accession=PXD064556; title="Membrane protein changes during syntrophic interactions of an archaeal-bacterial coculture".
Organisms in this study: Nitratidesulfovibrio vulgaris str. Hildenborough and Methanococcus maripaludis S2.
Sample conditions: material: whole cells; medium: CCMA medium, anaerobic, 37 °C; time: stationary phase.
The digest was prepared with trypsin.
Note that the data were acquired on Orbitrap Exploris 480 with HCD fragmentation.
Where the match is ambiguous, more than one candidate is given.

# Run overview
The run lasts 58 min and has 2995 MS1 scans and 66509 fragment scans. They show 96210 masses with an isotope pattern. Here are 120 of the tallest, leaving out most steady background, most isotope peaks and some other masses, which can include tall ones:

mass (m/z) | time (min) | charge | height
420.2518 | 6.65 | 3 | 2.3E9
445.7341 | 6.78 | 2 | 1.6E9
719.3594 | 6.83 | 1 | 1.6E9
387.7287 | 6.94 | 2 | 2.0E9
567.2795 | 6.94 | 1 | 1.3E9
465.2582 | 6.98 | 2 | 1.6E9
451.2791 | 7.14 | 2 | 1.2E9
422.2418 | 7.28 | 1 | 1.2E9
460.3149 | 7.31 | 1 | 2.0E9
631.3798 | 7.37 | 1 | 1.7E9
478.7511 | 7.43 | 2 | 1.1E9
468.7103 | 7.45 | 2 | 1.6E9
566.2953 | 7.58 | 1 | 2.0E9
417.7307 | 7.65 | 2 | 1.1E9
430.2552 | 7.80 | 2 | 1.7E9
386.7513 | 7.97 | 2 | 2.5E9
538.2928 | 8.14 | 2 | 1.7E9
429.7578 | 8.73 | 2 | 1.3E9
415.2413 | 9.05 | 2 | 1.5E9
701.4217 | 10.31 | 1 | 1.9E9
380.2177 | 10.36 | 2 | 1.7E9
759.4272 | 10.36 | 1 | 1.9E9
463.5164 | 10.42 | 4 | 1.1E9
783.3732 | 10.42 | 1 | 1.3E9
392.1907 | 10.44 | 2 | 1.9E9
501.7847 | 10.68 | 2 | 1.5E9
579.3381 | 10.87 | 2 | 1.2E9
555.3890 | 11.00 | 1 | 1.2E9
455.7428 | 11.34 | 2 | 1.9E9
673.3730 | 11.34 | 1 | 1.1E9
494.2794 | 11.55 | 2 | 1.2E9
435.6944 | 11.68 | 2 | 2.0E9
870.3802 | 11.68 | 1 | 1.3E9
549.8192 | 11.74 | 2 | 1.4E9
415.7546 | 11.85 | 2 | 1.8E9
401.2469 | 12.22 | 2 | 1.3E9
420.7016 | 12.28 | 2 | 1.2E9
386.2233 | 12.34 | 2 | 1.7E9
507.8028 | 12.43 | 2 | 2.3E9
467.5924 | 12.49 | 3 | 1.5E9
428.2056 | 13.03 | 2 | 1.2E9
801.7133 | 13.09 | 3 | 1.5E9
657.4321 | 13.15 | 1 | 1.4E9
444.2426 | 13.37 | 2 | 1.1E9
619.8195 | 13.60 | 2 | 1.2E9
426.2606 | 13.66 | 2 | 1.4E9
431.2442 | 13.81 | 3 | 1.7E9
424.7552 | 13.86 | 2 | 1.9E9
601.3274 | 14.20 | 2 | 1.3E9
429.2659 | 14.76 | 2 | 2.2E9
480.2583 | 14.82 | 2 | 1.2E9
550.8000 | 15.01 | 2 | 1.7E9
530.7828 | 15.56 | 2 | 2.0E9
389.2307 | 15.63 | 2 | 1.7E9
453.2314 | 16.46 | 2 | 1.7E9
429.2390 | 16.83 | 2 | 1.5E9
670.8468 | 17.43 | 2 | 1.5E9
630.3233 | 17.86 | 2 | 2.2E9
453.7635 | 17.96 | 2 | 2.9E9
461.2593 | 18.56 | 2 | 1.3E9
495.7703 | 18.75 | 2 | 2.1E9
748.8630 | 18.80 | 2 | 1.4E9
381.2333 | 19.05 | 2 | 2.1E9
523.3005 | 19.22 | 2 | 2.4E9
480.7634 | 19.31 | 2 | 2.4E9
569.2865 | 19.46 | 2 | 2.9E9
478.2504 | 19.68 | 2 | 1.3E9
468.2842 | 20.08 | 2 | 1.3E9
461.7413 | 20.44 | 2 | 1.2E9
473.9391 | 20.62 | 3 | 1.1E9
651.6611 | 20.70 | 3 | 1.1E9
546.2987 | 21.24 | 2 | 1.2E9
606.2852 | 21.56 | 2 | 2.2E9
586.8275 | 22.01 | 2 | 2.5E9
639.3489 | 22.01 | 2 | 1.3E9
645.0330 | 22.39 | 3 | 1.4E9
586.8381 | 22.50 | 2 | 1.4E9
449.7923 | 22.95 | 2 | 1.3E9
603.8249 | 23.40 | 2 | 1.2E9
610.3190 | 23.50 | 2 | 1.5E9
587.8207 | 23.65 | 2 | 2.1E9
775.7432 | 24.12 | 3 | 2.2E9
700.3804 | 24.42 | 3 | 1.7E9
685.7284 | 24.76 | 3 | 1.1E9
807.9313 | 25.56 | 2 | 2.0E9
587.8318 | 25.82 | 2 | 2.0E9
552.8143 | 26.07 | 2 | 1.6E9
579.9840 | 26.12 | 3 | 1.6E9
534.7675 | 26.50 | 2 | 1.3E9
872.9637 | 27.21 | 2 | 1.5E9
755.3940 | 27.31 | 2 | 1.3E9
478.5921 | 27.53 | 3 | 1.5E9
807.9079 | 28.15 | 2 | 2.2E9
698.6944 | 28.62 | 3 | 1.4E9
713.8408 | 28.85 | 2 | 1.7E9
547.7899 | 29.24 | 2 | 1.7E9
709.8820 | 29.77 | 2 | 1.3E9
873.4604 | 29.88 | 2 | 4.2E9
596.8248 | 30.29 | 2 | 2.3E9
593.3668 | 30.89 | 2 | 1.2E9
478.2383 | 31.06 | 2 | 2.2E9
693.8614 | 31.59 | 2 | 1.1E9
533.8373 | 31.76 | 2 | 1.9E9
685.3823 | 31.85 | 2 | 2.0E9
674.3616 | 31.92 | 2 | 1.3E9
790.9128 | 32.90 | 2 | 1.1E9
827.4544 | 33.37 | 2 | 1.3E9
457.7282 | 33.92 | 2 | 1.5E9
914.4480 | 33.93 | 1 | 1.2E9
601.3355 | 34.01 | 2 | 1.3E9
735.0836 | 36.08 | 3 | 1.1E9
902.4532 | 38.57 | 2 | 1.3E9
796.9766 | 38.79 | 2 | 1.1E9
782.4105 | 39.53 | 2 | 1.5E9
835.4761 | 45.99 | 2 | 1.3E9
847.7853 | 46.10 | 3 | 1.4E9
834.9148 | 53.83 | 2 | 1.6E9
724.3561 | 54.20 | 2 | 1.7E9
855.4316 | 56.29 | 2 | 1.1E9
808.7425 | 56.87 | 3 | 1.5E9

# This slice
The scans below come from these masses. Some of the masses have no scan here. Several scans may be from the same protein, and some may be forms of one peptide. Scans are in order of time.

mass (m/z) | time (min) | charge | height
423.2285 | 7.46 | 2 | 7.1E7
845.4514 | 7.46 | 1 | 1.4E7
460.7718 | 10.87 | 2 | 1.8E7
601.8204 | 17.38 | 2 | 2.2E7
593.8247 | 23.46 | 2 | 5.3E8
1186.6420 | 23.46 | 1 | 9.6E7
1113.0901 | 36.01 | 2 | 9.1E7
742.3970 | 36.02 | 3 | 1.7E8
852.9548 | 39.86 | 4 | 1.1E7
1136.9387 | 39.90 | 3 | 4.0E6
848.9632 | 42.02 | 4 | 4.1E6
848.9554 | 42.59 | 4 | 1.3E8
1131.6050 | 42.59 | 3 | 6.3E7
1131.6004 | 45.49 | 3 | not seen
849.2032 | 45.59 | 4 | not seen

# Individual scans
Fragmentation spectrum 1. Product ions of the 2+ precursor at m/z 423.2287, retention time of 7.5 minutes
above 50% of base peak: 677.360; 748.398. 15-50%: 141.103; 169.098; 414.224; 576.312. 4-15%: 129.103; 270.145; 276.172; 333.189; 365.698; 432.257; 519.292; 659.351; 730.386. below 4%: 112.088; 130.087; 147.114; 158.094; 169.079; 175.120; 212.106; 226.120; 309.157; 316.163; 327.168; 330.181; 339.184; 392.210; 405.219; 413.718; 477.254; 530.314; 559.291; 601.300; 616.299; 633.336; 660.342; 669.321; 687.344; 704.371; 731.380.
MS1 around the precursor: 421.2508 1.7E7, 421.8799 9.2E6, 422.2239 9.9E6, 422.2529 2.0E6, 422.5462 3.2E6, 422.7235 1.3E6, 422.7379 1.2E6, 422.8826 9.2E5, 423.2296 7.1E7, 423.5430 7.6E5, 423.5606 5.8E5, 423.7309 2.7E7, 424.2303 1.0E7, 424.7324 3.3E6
Candidates, best first:
1) PATGSVTGR	firm, 99%
From: Iron-sulfur cluster carrier protein (DVU_2109, Q72A88, Nitratidesulfovibrio vulgaris)
Fragment assignments: 677.36: y7; 748.40: y8; 141.10: a2; 169.10: b2; 576.31: y6; 414.22: parent-H2O^2; 519.29: y5; 730.39: y8-H2O; 365.70: y8-H2O^2; 333.19: y3; 270.15: b3; 432.26: y4; 659.35: y7-H2O; 175.12: y1; 316.16: y3-NH3; 330.18: y7-H2O^2; 327.17: b4; 158.09: y1-NH3; 559.29: y6-NH3; 112.09: Imm-R-NH3; 339.18: y7^2; 309.16: b4-H2O

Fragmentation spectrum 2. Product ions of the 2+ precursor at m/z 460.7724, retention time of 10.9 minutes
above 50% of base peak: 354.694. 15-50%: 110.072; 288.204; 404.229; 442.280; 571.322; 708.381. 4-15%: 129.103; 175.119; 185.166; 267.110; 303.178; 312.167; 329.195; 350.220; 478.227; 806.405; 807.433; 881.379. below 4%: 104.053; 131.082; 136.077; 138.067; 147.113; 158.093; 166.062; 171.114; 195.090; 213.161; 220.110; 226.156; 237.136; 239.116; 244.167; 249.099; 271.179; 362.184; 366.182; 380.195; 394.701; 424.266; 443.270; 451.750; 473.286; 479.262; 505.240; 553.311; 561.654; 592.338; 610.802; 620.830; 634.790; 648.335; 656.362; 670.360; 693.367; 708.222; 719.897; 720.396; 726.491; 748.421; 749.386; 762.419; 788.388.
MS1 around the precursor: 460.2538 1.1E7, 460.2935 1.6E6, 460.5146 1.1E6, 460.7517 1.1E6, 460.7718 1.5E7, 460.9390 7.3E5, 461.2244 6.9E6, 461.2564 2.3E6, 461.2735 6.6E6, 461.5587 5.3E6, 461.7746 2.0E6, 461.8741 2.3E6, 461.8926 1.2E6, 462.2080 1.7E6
Candidates, best first:
1) IVHEIPGR	firm, 99%
From: P-type Zn(2+) transporter (Dvul_0060, A0A0H3A564, Nitratidesulfovibrio vulgaris)
Fragment assignments: 354.69: y6^2; 571.32: y5; 708.38: y6; 442.28: y4; 110.07: Imm-H; 404.23: y7^2; 329.20: y3; 175.12: y1; 185.17: a2; 350.22: b3; 267.11: HE internal; 312.17: y3-NH3; 479.26: b4; 237.14: VH internal; 380.20: HEI internal; 553.31: y5-H2O; 239.12: HE-CO internal; 213.16: b2; 362.18: HEI-H2O internal; 249.10: HE-H2O internal; 158.09: y1-NH3; 424.27: y4-H2O
Probably mixed in: IGTGISSER (2+), giving 171.11: b2; 478.23: y4; 648.34: y6; 749.39: y7; 806.41: y8

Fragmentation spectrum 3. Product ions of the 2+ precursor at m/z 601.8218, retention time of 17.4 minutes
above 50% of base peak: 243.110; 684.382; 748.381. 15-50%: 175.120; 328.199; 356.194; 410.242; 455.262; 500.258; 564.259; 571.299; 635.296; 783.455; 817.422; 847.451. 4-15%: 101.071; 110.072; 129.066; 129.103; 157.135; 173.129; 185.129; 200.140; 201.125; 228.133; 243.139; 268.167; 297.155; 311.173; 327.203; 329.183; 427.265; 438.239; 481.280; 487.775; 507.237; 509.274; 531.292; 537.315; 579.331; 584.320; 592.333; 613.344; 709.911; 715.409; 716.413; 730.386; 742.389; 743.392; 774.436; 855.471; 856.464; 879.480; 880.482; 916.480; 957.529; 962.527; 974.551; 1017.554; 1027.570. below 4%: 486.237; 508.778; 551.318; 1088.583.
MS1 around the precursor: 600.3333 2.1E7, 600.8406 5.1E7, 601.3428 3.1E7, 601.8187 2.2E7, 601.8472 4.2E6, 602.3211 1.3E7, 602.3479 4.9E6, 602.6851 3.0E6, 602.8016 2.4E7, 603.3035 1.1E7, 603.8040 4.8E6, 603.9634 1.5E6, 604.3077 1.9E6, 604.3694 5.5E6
Candidates, best first:
1) GANLVIAGGM[+15.9949]GAR	firm, 99%
From: Iron-sulfur cluster carrier protein (DVU_2109, Q72A88, Nitratidesulfovibrio vulgaris)
Fragment assignments: 748.38: y8; 684.38: y8-CH4SO; 243.11: b3; 635.30: y7; 847.45: y9; 356.19: b4; 564.26: y6; 571.30: y7-CH4SO; 328.20: a4; 783.46: y9-CH4SO; 500.26: y6-CH4SO; 175.12: y1; 455.26: b5; 438.24: b5-NH3; 228.13: NL internal; 185.13: IA internal; 427.27: a5; 200.14: NL-CO internal; 129.07: b2; 157.14: IA-CO internal; 327.20: NLV internal; 507.24: y5; 101.07: a2; 551.32: b6-NH3

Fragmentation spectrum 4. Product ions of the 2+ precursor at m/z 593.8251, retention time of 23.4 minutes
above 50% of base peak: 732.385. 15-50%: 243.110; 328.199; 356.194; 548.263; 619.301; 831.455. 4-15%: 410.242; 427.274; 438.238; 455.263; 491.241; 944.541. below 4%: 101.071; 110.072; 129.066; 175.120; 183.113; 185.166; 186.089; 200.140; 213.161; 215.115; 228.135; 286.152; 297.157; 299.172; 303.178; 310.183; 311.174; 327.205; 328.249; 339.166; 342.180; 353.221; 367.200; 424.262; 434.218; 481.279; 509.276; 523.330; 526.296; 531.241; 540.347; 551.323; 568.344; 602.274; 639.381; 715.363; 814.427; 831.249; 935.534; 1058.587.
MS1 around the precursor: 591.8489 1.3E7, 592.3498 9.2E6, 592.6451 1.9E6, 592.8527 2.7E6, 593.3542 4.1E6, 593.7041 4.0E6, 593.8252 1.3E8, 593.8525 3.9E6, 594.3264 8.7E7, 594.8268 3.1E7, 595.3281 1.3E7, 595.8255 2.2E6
Against scan 3, the neutral mass is about 15.99 Da lighter. Recurring here: scan 3's b2, b3, b4, b5 and y1. Moved by the same mass: scan 3's y5 to 491.24, y6 to 548.26, y7 to 619.30, y8 to 732.39, y9 to 831.46.
Candidates, best first:
1) GANLVIAGGMGAR	firm, 99%
From: Iron-sulfur cluster carrier protein (DVU_2109, Q72A88, Nitratidesulfovibrio vulgaris)
Fragment assignments: 732.39: y8; 831.46: y9; 619.30: y7; 548.26: y6; 243.11: b3; 356.19: b4; 328.20: a4; 455.26: b5; 438.24: b5-NH3; 944.54: y10; 491.24: y5; 175.12: y1; 228.14: NL internal; 327.21: NLV internal; 129.07: b2; 200.14: NL-CO internal; 551.32: b6-NH3; 568.34: b6; 101.07: a2; 531.24: y6-NH3; 715.36: y8-NH3; 303.18: y3; 215.12: a3; 185.17: LV-CO internal; 186.09: AN internal; 213.16: LV internal; 434.22: y4; 299.17: ANL internal; 286.15: y3-NH3; 602.27: y7-NH3; 639.38: b7; 814.43: y9-NH3; 339.17: b4-NH3; 1058.59: y11

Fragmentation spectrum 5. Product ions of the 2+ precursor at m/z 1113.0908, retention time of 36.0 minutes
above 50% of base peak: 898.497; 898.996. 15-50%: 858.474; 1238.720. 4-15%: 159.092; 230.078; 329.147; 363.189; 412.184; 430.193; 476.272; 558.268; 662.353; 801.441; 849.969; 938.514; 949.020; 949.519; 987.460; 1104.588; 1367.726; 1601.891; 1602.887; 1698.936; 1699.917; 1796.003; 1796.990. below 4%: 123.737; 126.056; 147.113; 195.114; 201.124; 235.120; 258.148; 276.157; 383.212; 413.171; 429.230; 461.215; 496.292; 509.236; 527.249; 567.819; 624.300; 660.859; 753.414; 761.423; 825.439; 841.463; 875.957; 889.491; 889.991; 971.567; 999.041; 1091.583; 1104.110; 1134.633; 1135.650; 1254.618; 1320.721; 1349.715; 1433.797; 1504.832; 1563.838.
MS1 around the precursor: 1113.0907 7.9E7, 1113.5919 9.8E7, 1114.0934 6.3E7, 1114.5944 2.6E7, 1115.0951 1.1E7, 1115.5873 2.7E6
Candidates, best first:
1) NDVTPPPHEPGLLPVWLSEK	firm, 99%
From: Iron-sulfur cluster carrier protein (DVU_2109, Q72A88, Nitratidesulfovibrio vulgaris)
Fragment assignments: 899.00: y16^2 13C; 898.50: y16^2; 1238.72: y11; 858.47: y7; 849.97: y15^2; 363.19: y3; 430.19: b4; 329.15: b3; 662.35: y5; 558.27: PPPHE internal; 1104.59: parent-NH3^2; 949.52: y17^2 13C; 230.08: b2; 987.46: b9; 476.27: y4; 801.44: y14^2; 1796.00: y16; 949.02: y17^2; 1602.89: y14 13C; 412.18: b4-H2O; 1601.89: y14; 1698.94: y15; 159.09: Imm-W; 509.24: b5-H2O; 527.25: b5; 147.11: y1; 1563.84: b15; 971.57: y8; 889.99: y16-NH3^2; 276.16: y2; 413.17: b4-NH3; 383.21: PVW internal; 461.22: PPHE internal; 1504.83: y13; 235.12: PH internal; 841.46: y15-NH3^2; 1254.62: b12; 258.15: y2-H2O; 889.49: y16-H2O^2; 201.12: VT internal; 195.11: PP internal; 624.30: b6; 496.29: LPVW internal; 761.42: y6

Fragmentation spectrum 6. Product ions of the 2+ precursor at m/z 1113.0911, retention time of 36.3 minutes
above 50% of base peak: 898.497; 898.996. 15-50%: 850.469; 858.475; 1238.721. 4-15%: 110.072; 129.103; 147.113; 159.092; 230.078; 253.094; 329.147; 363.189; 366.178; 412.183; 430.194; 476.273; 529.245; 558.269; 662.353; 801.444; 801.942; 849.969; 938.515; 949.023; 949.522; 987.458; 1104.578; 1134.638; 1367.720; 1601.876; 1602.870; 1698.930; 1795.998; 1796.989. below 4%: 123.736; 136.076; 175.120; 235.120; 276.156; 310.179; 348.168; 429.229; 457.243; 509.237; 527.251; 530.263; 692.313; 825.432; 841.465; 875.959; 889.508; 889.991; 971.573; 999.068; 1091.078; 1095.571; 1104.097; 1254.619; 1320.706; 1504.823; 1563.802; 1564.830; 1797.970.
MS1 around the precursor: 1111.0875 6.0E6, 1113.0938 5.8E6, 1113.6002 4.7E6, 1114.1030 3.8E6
The same precursor as scan 5 and at about the same time. Shared peaks include that scan's y13, y14, y14^2, y15, y15^2, y16, y16^2 and y17^2.
Candidates, best first:
1) NDVTPPPHEPGLLPVWLSEK	firm, 99%
From: Iron-sulfur cluster carrier protein (DVU_2109, Q72A88, Nitratidesulfovibrio vulgaris)
Fragment assignments: 899.00: y16^2 13C; 898.50: y16^2; 1238.72: y11; 850.47: y15^2 13C; 858.48: y7; 849.97: y15^2; 1104.58: parent-NH3^2; 363.19: y3; 430.19: b4; 329.15: b3; 558.27: PPPHE internal; 662.35: y5; 987.46: b9; 230.08: b2; 1796.99: y16 13C; 801.94: y14^2 13C; 949.52: y17^2 13C; 476.27: y4; 110.07: Imm-H; 801.44: y14^2; 129.10: y1-H2O; 1698.93: y15; 159.09: Imm-W; 1796.00: y16; 147.11: y1; 1602.87: y14 13C; 949.02: y17^2; 412.18: b4-H2O; 1601.88: y14; 509.24: b5-H2O; 429.23: PPPH internal; 527.25: b5; 889.99: y16-NH3^2; 276.16: y2; 1254.62: b12; 235.12: PH internal; 1504.82: y13

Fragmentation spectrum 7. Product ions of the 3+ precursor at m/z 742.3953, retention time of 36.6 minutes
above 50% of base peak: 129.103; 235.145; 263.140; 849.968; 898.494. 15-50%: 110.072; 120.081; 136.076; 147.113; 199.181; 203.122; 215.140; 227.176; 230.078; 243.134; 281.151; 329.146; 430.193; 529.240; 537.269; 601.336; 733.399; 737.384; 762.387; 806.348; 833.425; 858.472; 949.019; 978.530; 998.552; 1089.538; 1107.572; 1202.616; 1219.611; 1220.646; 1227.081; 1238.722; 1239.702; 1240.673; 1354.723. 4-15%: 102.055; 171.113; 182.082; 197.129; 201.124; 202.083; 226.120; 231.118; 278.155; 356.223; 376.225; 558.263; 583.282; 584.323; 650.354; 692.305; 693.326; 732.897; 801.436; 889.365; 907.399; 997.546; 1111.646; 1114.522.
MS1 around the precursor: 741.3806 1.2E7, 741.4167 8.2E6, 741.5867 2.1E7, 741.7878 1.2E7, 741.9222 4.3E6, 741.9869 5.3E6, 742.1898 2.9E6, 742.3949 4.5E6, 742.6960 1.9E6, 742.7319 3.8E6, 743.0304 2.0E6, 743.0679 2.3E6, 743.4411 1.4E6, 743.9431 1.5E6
Same neutral mass as scan 5, at another charge. Recurring here: scan 5's b4, y1, y7, y11, y14^2, y15^2, y16^2 and y17^2.
Candidates, best first:
1) NDVTPPPHEPGLLPVWLSEK	good, 90%
From: Iron-sulfur cluster carrier protein (DVU_2109, Q72A88, Nitratidesulfovibrio vulgaris)
Fragment assignments: 898.49: y16^2; 129.10: y1-H2O; 849.97: y15^2; 230.08: b2; 329.15: b3; 1238.72: y11; 858.47: y7; 110.07: Imm-H; 949.02: y17^2; 147.11: y1; 430.19: b4; 998.55: y18^2; 102.06: Imm-E; 202.08: a2; 801.44: y14^2
Probably mixed in: HDIYYNTVDGTLAAAYFYK (3+), giving 529.24: b4; 692.31: b5; 762.39: y6; 806.35: b6; 833.43: y7; 907.40: b7; 1219.61: y11

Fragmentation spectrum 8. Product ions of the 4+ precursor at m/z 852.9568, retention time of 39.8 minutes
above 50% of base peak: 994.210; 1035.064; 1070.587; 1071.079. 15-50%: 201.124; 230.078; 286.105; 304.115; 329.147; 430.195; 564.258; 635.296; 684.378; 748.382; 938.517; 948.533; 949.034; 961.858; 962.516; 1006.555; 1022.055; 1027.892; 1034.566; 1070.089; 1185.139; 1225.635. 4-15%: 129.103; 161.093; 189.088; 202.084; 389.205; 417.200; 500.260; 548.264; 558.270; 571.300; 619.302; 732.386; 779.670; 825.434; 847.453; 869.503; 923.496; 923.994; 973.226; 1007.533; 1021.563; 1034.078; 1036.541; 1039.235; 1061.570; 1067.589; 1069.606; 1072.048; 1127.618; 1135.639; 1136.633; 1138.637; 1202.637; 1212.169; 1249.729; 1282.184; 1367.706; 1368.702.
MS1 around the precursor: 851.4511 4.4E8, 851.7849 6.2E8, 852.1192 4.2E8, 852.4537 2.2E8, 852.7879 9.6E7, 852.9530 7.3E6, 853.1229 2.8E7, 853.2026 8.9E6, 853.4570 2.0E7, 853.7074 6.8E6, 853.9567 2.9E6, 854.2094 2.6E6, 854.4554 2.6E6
Relative to scan 3, the neutral mass is about 2206.17 Da heavier. Shared peaks include that scan's y6, y7, y8 and y9.
Candidates, best first:
1) NDVTPPPHEPGLLPVWLSEKGANLVIAGGM[+15.9949]GAR	good, 90%
From: Iron-sulfur cluster carrier protein (DVU_2109, Q72A88, Nitratidesulfovibrio vulgaris)
Fragment assignments: 230.08: b2; 329.15: b3; 748.38: y8; 635.30: y7; 564.26: y6; 430.20: b4; 684.38: y8-CH4SO; 1368.70: b13 13C; 847.45: y9; 1367.71: b13; 619.30: b12-NH3^2; 500.26: y6-CH4SO; 571.30: y7-CH4SO; 923.99: y18^2 13C; 558.27: PPPHE internal; 202.08: a2; 1202.64: y13; 1138.64: y13-CH4SO; 923.50: y18^2

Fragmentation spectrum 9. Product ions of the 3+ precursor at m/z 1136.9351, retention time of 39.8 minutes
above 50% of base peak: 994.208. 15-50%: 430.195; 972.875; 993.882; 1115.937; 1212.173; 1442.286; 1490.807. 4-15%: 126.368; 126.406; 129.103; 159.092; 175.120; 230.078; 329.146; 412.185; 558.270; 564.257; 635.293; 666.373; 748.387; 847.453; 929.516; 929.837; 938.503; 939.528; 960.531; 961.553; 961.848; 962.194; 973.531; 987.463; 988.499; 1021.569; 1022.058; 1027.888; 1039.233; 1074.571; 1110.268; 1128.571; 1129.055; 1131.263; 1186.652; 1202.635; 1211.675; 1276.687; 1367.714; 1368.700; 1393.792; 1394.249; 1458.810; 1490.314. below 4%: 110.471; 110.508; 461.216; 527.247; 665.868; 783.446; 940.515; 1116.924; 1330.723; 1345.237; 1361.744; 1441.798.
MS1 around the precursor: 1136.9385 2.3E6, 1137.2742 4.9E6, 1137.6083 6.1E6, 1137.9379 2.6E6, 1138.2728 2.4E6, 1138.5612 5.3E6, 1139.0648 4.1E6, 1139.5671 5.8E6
The same neutral mass as scan 8, in a different charge state and at about the same time. Shared peaks include that scan's b3, b4, b13, y6, y7, y8, y9 and y13.
Candidates, best first:
1) NDVTPPPHEPGLLPVWLSEKGANLVIAGGM[+15.9949]GAR	good, 90%
From: Iron-sulfur cluster carrier protein (DVU_2109, Q72A88, Nitratidesulfovibrio vulgaris)
Fragment assignments: 1212.17: y24^2 13C; 430.20: b4; 1202.64: y13; 329.15: b3; 1131.26: parent-NH3^3; 558.27: PPPHE internal; 230.08: b2; 1211.68: y24^2; 987.46: b9; 847.45: y9; 1367.71: b13; 1128.57: y12-NH3; 748.39: y8; 635.29: y7; 175.12: y1; 564.26: y6; 159.09: Imm-W; 412.19: b4-H2O; 1490.31: y29^2; 666.37: y14^2 13C; 960.53: y10; 1074.57: y11; 665.87: y14^2; 1441.80: y28^2; 527.25: b5; 1330.72: y14; 783.45: y9-CH4SO; 461.22: PPHE internal

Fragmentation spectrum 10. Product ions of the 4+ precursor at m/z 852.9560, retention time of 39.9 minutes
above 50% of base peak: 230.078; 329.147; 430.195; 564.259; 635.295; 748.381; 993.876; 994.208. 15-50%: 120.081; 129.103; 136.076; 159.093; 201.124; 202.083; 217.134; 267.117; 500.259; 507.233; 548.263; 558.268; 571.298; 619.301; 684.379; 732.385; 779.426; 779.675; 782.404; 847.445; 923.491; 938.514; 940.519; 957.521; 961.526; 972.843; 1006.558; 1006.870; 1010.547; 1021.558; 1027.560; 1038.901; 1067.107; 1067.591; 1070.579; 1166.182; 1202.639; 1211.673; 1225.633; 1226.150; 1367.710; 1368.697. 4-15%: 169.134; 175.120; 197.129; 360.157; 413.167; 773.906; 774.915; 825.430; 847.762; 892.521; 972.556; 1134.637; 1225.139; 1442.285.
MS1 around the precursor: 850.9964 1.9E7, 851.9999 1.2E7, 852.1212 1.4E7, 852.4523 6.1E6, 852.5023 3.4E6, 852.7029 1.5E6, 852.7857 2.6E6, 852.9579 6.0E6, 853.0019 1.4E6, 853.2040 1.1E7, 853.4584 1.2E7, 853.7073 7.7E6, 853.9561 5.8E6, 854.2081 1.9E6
The same precursor as scan 8 and at about the same time. The peaks in common include that scan's b4, b13, y6, y7, y8, y9, y13 and y18^2.
Candidates, best first:
1) NDVTPPPHEPGLLPVWLSEKGANLVIAGGM[+15.9949]GAR	firm, 99%
From: Iron-sulfur cluster carrier protein (DVU_2109, Q72A88, Nitratidesulfovibrio vulgaris)
Fragment assignments: 994.21: y29^3 13C; 230.08: b2; 748.38: y8; 329.15: b3; 635.30: y7; 564.26: y6; 430.20: b4; 993.88: y29^3; 1021.56: y20^2; 847.45: y9; 684.38: y8-CH4SO; 961.53: y28^3; 1367.71: b13; 500.26: y6-CH4SO; 571.30: y7-CH4SO; 1225.63: b23^2 13C; 619.30: b12-NH3^2; 201.12: VT internal; 1027.56: y30^3; 558.27: PPPHE internal; 1211.67: y24^2; 923.49: y18^2; 1202.64: y13; 202.08: a2; 159.09: Imm-W; 507.23: y5; 773.91: y16^2; 175.12: y1; 169.13: PV-CO internal; 197.13: PV internal; 1134.64: y22^2; 1225.14: b23^2; 413.17: b4-NH3

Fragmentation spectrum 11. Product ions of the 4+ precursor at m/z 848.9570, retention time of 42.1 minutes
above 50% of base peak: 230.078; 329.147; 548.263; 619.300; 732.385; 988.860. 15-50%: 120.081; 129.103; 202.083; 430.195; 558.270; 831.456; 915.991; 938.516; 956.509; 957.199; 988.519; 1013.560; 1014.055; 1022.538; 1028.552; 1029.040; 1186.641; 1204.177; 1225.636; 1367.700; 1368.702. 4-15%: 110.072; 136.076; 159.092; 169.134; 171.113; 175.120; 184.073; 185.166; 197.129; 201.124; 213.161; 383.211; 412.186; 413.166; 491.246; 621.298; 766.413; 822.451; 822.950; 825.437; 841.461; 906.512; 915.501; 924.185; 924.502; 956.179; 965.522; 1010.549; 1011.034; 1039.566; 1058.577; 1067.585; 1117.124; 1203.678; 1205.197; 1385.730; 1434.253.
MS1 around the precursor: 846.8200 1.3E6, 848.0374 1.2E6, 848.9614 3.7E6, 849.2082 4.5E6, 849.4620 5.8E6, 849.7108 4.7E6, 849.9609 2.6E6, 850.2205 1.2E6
Compared with scan 9, the neutral mass is about 15.98 Da lighter. Shared peaks include that scan's b2, b3, b4, b13 and y1. Shifted by that mass: scan 9's y6 to 548.26, y7 to 619.30, y8 to 732.39, y9 to 831.46, y11 to 1058.58.
Candidates, best first:
1) NDVTPPPHEPGLLPVWLSEKGANLVIAGGMGAR	firm, 99%
From: Iron-sulfur cluster carrier protein (DVU_2109, Q72A88, Nitratidesulfovibrio vulgaris)
Fragment assignments: 732.39: y8; 619.30: y7; 548.26: y6; 230.08: b2; 329.15: b3; 956.51: y19-NH3^2; 430.20: b4; 1014.06: y20^2 13C; 1204.18: y24^2 13C; 1013.56: y20^2; 1186.64: y13; 831.46: y9; 1368.70: b13 13C; 558.27: PPPHE internal; 1367.70: b13; 202.08: a2; 201.12: VT internal; 159.09: Imm-W; 185.17: LV-CO internal; 1203.68: y24^2; 491.25: y5; 822.95: y17^2 13C; 175.12: y1; 1058.58: y11; 169.13: PV-CO internal; 412.19: b4-H2O; 110.07: Imm-H; 383.21: PVW internal; 197.13: PV internal; 822.45: y17^2; 213.16: LV internal; 171.11: GL internal; 413.17: b4-NH3

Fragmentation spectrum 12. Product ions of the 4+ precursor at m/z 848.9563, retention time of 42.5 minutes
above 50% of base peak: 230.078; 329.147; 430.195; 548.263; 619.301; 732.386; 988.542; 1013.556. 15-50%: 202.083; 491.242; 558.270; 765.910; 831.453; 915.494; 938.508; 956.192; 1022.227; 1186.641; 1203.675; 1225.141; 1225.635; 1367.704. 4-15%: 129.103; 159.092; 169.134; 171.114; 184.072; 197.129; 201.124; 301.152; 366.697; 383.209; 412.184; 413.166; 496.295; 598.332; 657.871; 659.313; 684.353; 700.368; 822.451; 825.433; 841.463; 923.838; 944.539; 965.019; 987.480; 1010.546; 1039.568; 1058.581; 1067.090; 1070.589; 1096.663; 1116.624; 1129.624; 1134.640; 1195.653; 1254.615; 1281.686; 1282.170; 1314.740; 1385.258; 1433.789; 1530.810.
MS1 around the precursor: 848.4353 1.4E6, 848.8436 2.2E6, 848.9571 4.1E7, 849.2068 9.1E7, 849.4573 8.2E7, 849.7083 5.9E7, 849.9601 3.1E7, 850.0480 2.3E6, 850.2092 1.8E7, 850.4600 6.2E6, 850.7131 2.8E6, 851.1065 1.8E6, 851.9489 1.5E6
The same precursor as scan 11 and at about the same time. Shared peaks include scan 11's y7, y8, y9, y11, y13, y17^2, y20^2 and y24^2.
Candidates, best first:
1) NDVTPPPHEPGLLPVWLSEKGANLVIAGGMGAR	firm, 99%
From: Iron-sulfur cluster carrier protein (DVU_2109, Q72A88, Nitratidesulfovibrio vulgaris)
Fragment assignments: 732.39: y8; 619.30: y7; 548.26: y6; 988.54: y29^3; 230.08: b2; 329.15: b3; 1013.56: y20^2; 430.20: b4; 1022.23: y30^3; 1186.64: y13; 956.19: y28^3; 1203.68: y24^2; 1367.70: b13; 915.49: y18^2; 1225.64: b23^2 13C; 831.45: y9; 202.08: a2; 558.27: PPPHE internal; 491.24: y5; 765.91: y16^2; 1225.14: b23^2; 822.45: y17^2; 1058.58: y11; 1433.79: y28^2; 201.12: VT internal; 412.18: b4-H2O; 1254.62: b12; 1281.69: b24^2; 657.87: y14^2; 1385.26: y27^2; 413.17: b4-NH3; 159.09: Imm-W; 923.84: y27^3; 383.21: PVW internal; 301.15: a3; 1314.74: y14; 169.13: PV-CO internal; 684.35: b13^2; 496.30: LPVW internal; 197.13: PV internal; 1530.81: y16; 1129.62: y12; 965.02: y19^2; 366.70: y8^2; 171.11: GL internal; 944.54: y10

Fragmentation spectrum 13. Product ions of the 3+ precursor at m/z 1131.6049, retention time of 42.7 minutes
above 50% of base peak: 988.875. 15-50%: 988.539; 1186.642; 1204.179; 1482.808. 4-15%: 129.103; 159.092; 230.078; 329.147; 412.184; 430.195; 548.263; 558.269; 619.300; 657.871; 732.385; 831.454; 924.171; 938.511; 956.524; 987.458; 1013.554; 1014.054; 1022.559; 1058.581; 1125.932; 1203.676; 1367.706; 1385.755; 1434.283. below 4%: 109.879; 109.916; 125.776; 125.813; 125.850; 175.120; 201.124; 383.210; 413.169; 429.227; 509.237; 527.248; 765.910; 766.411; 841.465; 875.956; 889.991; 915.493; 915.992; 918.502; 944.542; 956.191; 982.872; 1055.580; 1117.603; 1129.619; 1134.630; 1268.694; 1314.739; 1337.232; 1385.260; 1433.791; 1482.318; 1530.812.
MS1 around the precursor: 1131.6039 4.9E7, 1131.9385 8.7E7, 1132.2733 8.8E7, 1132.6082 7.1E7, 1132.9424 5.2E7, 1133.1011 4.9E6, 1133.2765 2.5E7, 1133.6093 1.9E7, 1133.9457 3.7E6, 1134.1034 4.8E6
Same neutral mass as scan 12, in a different charge state and at about the same time. Shared peaks include that scan's y14^2, y16, y16^2, y18^2, y20^2, y24^2, y27^2 and y28^2.
Candidates, best first:
1) NDVTPPPHEPGLLPVWLSEKGANLVIAGGMGAR	firm, 99%
From: Iron-sulfur cluster carrier protein (DVU_2109, Q72A88, Nitratidesulfovibrio vulgaris)
Fragment assignments: 1204.18: y24^2 13C; 1186.64: y13; 430.20: b4; 1434.28: y28^2 13C; 329.15: b3; 230.08: b2; 732.39: y8; 619.30: y7; 831.45: y9; 1014.05: y20^2 13C; 1203.68: y24^2; 558.27: PPPHE internal; 1125.93: parent-NH3^3; 657.87: y14^2; 159.09: Imm-W; 1058.58: y11; 548.26: y6; 987.46: b9; 1013.55: y20^2; 412.18: b4-H2O; 1367.71: b13; 1433.79: y28^2; 1482.32: y29^2; 1129.62: y12; 944.54: y10; 1314.74: y14; 915.99: y18^2 13C; 766.41: y16^2 13C; 765.91: y16^2; 1530.81: y16; 527.25: b5; 509.24: b5-H2O; 175.12: y1; 383.21: PVW internal; 915.49: y18^2; 201.12: VT internal; 413.17: b4-NH3; 1385.26: y27^2; 429.23: PPPH internal

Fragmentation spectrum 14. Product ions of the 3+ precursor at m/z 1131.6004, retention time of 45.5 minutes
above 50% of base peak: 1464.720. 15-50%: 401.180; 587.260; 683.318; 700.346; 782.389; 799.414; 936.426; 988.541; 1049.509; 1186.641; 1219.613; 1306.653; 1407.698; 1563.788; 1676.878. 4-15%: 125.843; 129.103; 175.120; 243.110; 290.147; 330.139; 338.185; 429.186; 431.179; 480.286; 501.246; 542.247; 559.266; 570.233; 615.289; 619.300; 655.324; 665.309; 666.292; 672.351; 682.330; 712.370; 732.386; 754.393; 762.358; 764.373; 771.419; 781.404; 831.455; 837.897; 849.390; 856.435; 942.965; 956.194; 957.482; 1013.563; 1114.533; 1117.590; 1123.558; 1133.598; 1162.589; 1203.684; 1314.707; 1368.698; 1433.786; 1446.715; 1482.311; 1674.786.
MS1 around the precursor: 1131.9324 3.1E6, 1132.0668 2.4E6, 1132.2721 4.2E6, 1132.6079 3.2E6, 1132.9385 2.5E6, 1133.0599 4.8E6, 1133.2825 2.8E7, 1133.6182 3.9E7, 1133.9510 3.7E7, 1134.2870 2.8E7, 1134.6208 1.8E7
The same precursor as scan 13, but 3 min later. Recurring here: that scan's y7, y8, y9, y13, y20^2, y24^2, y28^2 and y29^2.
Candidates, best first:
1) NDVTPPPHEPGLLPVWLSEKGANLVIAGGMGAR	good, 90%
From: Iron-sulfur cluster carrier protein (DVU_2109, Q72A88, Nitratidesulfovibrio vulgaris)
Fragment assignments: 1186.64: y13; 1203.68: y24^2; 175.12: y1; 243.11: GAN internal; 1433.79: y28^2; 1446.72: b14-H2O; 1482.31: y29^2; 655.32: PPPHEP internal; 732.39: y8; 831.46: y9; 619.30: y7; 1013.56: y20^2; 712.37: PVWLSE internal
Probably mixed in: ASNQWLVGTSGLISSFNYYR (2+), giving 338.19: y2; 401.18: b4; 501.25: y3; 587.26: b5; 615.29: y4; 700.35: b6; 762.36: y5; 799.41: b7; 849.39: y6; 856.44: b8; 936.43: y7; 957.48: b9; 1049.51: y8; 1162.59: y9; 1219.61: y10; 1306.65: y11; 1407.70: y12; 1464.72: y13; 1563.79: y14; 1676.88: y15

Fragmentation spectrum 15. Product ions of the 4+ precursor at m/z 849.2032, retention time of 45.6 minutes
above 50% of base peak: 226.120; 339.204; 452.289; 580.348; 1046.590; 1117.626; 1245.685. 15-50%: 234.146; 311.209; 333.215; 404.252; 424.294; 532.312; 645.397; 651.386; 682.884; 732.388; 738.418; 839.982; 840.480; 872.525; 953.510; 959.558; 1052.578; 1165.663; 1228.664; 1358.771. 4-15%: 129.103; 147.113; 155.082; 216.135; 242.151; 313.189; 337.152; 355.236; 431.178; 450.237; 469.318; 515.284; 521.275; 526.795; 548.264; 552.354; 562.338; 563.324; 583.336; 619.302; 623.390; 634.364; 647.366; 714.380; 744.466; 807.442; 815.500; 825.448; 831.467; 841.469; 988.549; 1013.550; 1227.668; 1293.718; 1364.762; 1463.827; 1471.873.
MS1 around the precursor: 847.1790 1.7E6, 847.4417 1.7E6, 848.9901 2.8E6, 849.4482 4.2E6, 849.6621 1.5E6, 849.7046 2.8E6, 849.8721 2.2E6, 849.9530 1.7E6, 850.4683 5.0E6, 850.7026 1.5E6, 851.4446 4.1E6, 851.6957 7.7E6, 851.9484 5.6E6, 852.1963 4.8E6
Against scan 11, the neutral mass is about 0.98 Da heavier. The peaks in common include scan 11's y6, y7, y8, y9 and y20^2. Shifted by that mass: that scan's b4 to 431.18.
Candidates, best first:
1) N[+0.9840]DVTPPPHEPGLLPVWLSEKGANLVIAGGMGAR	tentative, 55%
2) something else	tentative, 45%
From: Iron-sulfur cluster carrier protein (DVU_2109, Q72A88, Nitratidesulfovibrio vulgaris), if the peptide is right
Fragment assignments: 1117.63: y22-H2O^2; 732.39: y8; 548.26: y6; 619.30: y7; 831.47: y9; 988.55: y29^3; 1013.55: y20^2; 431.18: b4; 521.28: y11-NH3^2

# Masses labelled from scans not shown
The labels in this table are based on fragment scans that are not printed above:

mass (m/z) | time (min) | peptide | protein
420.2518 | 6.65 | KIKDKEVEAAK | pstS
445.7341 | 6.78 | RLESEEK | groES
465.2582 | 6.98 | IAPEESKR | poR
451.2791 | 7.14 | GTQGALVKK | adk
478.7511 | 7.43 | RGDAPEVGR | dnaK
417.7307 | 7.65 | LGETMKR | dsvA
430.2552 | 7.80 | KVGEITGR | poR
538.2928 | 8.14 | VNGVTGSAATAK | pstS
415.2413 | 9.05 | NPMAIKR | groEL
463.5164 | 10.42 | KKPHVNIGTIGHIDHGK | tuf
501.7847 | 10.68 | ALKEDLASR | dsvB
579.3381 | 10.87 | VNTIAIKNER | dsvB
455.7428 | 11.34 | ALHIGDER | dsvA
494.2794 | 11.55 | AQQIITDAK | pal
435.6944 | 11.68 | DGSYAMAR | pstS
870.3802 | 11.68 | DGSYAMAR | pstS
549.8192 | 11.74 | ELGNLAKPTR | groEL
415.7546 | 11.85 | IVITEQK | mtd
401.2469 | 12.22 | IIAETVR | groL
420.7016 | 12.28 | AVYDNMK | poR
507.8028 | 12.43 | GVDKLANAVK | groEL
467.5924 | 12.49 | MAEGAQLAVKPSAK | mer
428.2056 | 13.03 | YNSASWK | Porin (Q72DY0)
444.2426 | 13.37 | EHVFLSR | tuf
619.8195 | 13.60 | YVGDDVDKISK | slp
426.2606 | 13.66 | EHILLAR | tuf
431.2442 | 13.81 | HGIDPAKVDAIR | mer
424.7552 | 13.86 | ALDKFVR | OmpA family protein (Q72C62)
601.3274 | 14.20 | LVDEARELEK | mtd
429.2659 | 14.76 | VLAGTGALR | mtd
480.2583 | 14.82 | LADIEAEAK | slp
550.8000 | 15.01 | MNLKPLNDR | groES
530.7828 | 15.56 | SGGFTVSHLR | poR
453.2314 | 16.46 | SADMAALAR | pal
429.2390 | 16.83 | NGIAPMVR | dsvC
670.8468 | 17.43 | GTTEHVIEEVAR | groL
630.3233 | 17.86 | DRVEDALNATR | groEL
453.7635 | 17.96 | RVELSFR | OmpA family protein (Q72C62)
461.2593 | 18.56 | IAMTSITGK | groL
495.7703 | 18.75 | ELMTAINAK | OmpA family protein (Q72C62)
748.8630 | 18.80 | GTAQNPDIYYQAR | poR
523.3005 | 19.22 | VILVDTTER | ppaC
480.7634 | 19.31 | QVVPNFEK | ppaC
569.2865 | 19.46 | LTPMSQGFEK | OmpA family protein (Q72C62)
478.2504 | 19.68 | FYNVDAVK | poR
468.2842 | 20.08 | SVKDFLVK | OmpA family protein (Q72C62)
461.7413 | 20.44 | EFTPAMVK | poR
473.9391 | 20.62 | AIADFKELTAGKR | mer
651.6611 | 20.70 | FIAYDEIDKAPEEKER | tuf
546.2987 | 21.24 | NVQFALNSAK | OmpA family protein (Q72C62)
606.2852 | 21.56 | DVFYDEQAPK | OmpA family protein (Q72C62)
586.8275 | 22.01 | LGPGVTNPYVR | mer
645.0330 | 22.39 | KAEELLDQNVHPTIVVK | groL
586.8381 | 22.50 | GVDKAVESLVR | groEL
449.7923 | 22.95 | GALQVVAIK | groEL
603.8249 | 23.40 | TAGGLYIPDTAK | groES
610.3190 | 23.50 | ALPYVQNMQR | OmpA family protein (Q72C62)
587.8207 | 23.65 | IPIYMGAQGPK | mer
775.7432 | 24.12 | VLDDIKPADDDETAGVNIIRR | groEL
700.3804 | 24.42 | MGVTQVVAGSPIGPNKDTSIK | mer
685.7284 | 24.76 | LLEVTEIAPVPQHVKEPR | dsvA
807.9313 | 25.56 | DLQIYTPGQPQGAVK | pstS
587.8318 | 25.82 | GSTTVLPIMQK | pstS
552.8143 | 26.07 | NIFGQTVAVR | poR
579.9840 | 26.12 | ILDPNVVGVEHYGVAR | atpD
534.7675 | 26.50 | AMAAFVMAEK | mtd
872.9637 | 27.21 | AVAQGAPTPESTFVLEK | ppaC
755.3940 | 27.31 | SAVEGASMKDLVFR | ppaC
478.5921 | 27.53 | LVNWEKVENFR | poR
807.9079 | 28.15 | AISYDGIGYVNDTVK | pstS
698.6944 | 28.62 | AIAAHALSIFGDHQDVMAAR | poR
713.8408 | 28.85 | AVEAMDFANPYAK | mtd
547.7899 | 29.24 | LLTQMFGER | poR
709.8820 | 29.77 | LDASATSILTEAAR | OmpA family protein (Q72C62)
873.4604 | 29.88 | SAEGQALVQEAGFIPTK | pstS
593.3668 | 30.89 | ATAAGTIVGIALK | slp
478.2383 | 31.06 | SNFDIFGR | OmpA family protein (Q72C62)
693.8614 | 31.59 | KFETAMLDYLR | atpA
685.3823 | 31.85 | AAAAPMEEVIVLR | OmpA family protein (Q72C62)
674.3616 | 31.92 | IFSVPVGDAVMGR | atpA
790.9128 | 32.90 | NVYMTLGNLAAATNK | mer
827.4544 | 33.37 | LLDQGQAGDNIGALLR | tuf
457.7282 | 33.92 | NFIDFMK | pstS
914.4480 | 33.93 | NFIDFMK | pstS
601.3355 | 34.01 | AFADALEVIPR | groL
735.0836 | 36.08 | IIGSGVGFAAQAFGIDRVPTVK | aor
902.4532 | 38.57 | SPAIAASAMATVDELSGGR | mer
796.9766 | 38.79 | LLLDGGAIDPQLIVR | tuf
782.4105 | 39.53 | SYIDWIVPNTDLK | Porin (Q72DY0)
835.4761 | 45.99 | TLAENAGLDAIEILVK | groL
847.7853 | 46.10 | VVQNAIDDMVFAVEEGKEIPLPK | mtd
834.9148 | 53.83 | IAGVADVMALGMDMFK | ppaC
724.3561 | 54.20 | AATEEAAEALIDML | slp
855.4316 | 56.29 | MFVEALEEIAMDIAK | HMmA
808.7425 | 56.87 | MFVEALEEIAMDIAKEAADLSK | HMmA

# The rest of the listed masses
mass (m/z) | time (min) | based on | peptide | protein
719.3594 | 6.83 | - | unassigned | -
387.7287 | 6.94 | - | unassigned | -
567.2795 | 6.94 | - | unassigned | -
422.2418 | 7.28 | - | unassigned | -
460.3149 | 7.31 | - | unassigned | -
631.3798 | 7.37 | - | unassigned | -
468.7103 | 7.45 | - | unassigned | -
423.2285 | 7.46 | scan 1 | PATGSVTGR | Iron-sulfur cluster carrier protein (Q72A88)
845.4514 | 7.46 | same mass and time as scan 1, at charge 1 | PATGSVTGR | Iron-sulfur cluster carrier protein (Q72A88)
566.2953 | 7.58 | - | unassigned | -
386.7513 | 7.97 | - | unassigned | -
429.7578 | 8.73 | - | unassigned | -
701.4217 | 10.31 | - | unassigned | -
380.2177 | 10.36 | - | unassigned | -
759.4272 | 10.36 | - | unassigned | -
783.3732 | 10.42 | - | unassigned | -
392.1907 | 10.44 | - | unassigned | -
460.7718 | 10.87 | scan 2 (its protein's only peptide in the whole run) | IVHEIPGR | P-type Zn(2+) transporter (A0A0H3A564) (rests on one peptide)
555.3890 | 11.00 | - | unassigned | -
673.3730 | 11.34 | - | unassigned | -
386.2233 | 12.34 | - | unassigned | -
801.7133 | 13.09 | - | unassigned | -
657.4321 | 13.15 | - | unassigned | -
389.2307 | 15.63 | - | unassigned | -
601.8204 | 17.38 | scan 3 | GANLVIAGGM[+15.9949]GAR | Iron-sulfur cluster carrier protein (Q72A88)
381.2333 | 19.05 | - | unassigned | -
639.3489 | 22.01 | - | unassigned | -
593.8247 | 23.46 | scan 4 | GANLVIAGGMGAR | Iron-sulfur cluster carrier protein (Q72A88)
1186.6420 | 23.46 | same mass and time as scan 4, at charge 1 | GANLVIAGGMGAR | Iron-sulfur cluster carrier protein (Q72A88)
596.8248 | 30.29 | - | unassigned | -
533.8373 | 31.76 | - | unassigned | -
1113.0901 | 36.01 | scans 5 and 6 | NDVTPPPHEPGLLPVWLSEK | Iron-sulfur cluster carrier protein (Q72A88)
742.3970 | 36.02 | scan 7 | NDVTPPPHEPGLLPVWLSEK | Iron-sulfur cluster carrier protein (Q72A88)
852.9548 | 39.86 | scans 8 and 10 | NDVTPPPHEPGLLPVWLSEKGANLVIAGGM[+15.9949]GAR | Iron-sulfur cluster carrier protein (Q72A88)
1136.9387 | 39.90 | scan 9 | NDVTPPPHEPGLLPVWLSEKGANLVIAGGM[+15.9949]GAR | Iron-sulfur cluster carrier protein (Q72A88)
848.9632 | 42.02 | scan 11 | NDVTPPPHEPGLLPVWLSEKGANLVIAGGMGAR | Iron-sulfur cluster carrier protein (Q72A88)
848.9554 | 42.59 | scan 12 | NDVTPPPHEPGLLPVWLSEKGANLVIAGGMGAR | Iron-sulfur cluster carrier protein (Q72A88)
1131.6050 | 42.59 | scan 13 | NDVTPPPHEPGLLPVWLSEKGANLVIAGGMGAR | Iron-sulfur cluster carrier protein (Q72A88)
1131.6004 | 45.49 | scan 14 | NDVTPPPHEPGLLPVWLSEKGANLVIAGGMGAR | Iron-sulfur cluster carrier protein (Q72A88)
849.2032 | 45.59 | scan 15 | N[+0.9840]DVTPPPHEPGLLPVWLSEKGANLVIAGGMGAR (uncertain) | Iron-sulfur cluster carrier protein (Q72A88), if the peptide is right

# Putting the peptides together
- Scans 1, 3, 4, 5, 6, 7, 8, 9, 10, 11, 12, 13 and 14: 4 peptides of Iron-sulfur cluster carrier protein (DVU_2109, Q72A88, Nitratidesulfovibrio vulgaris). These scans cover residues 404-445 of its 487 residues. Scan 15 may belong here too.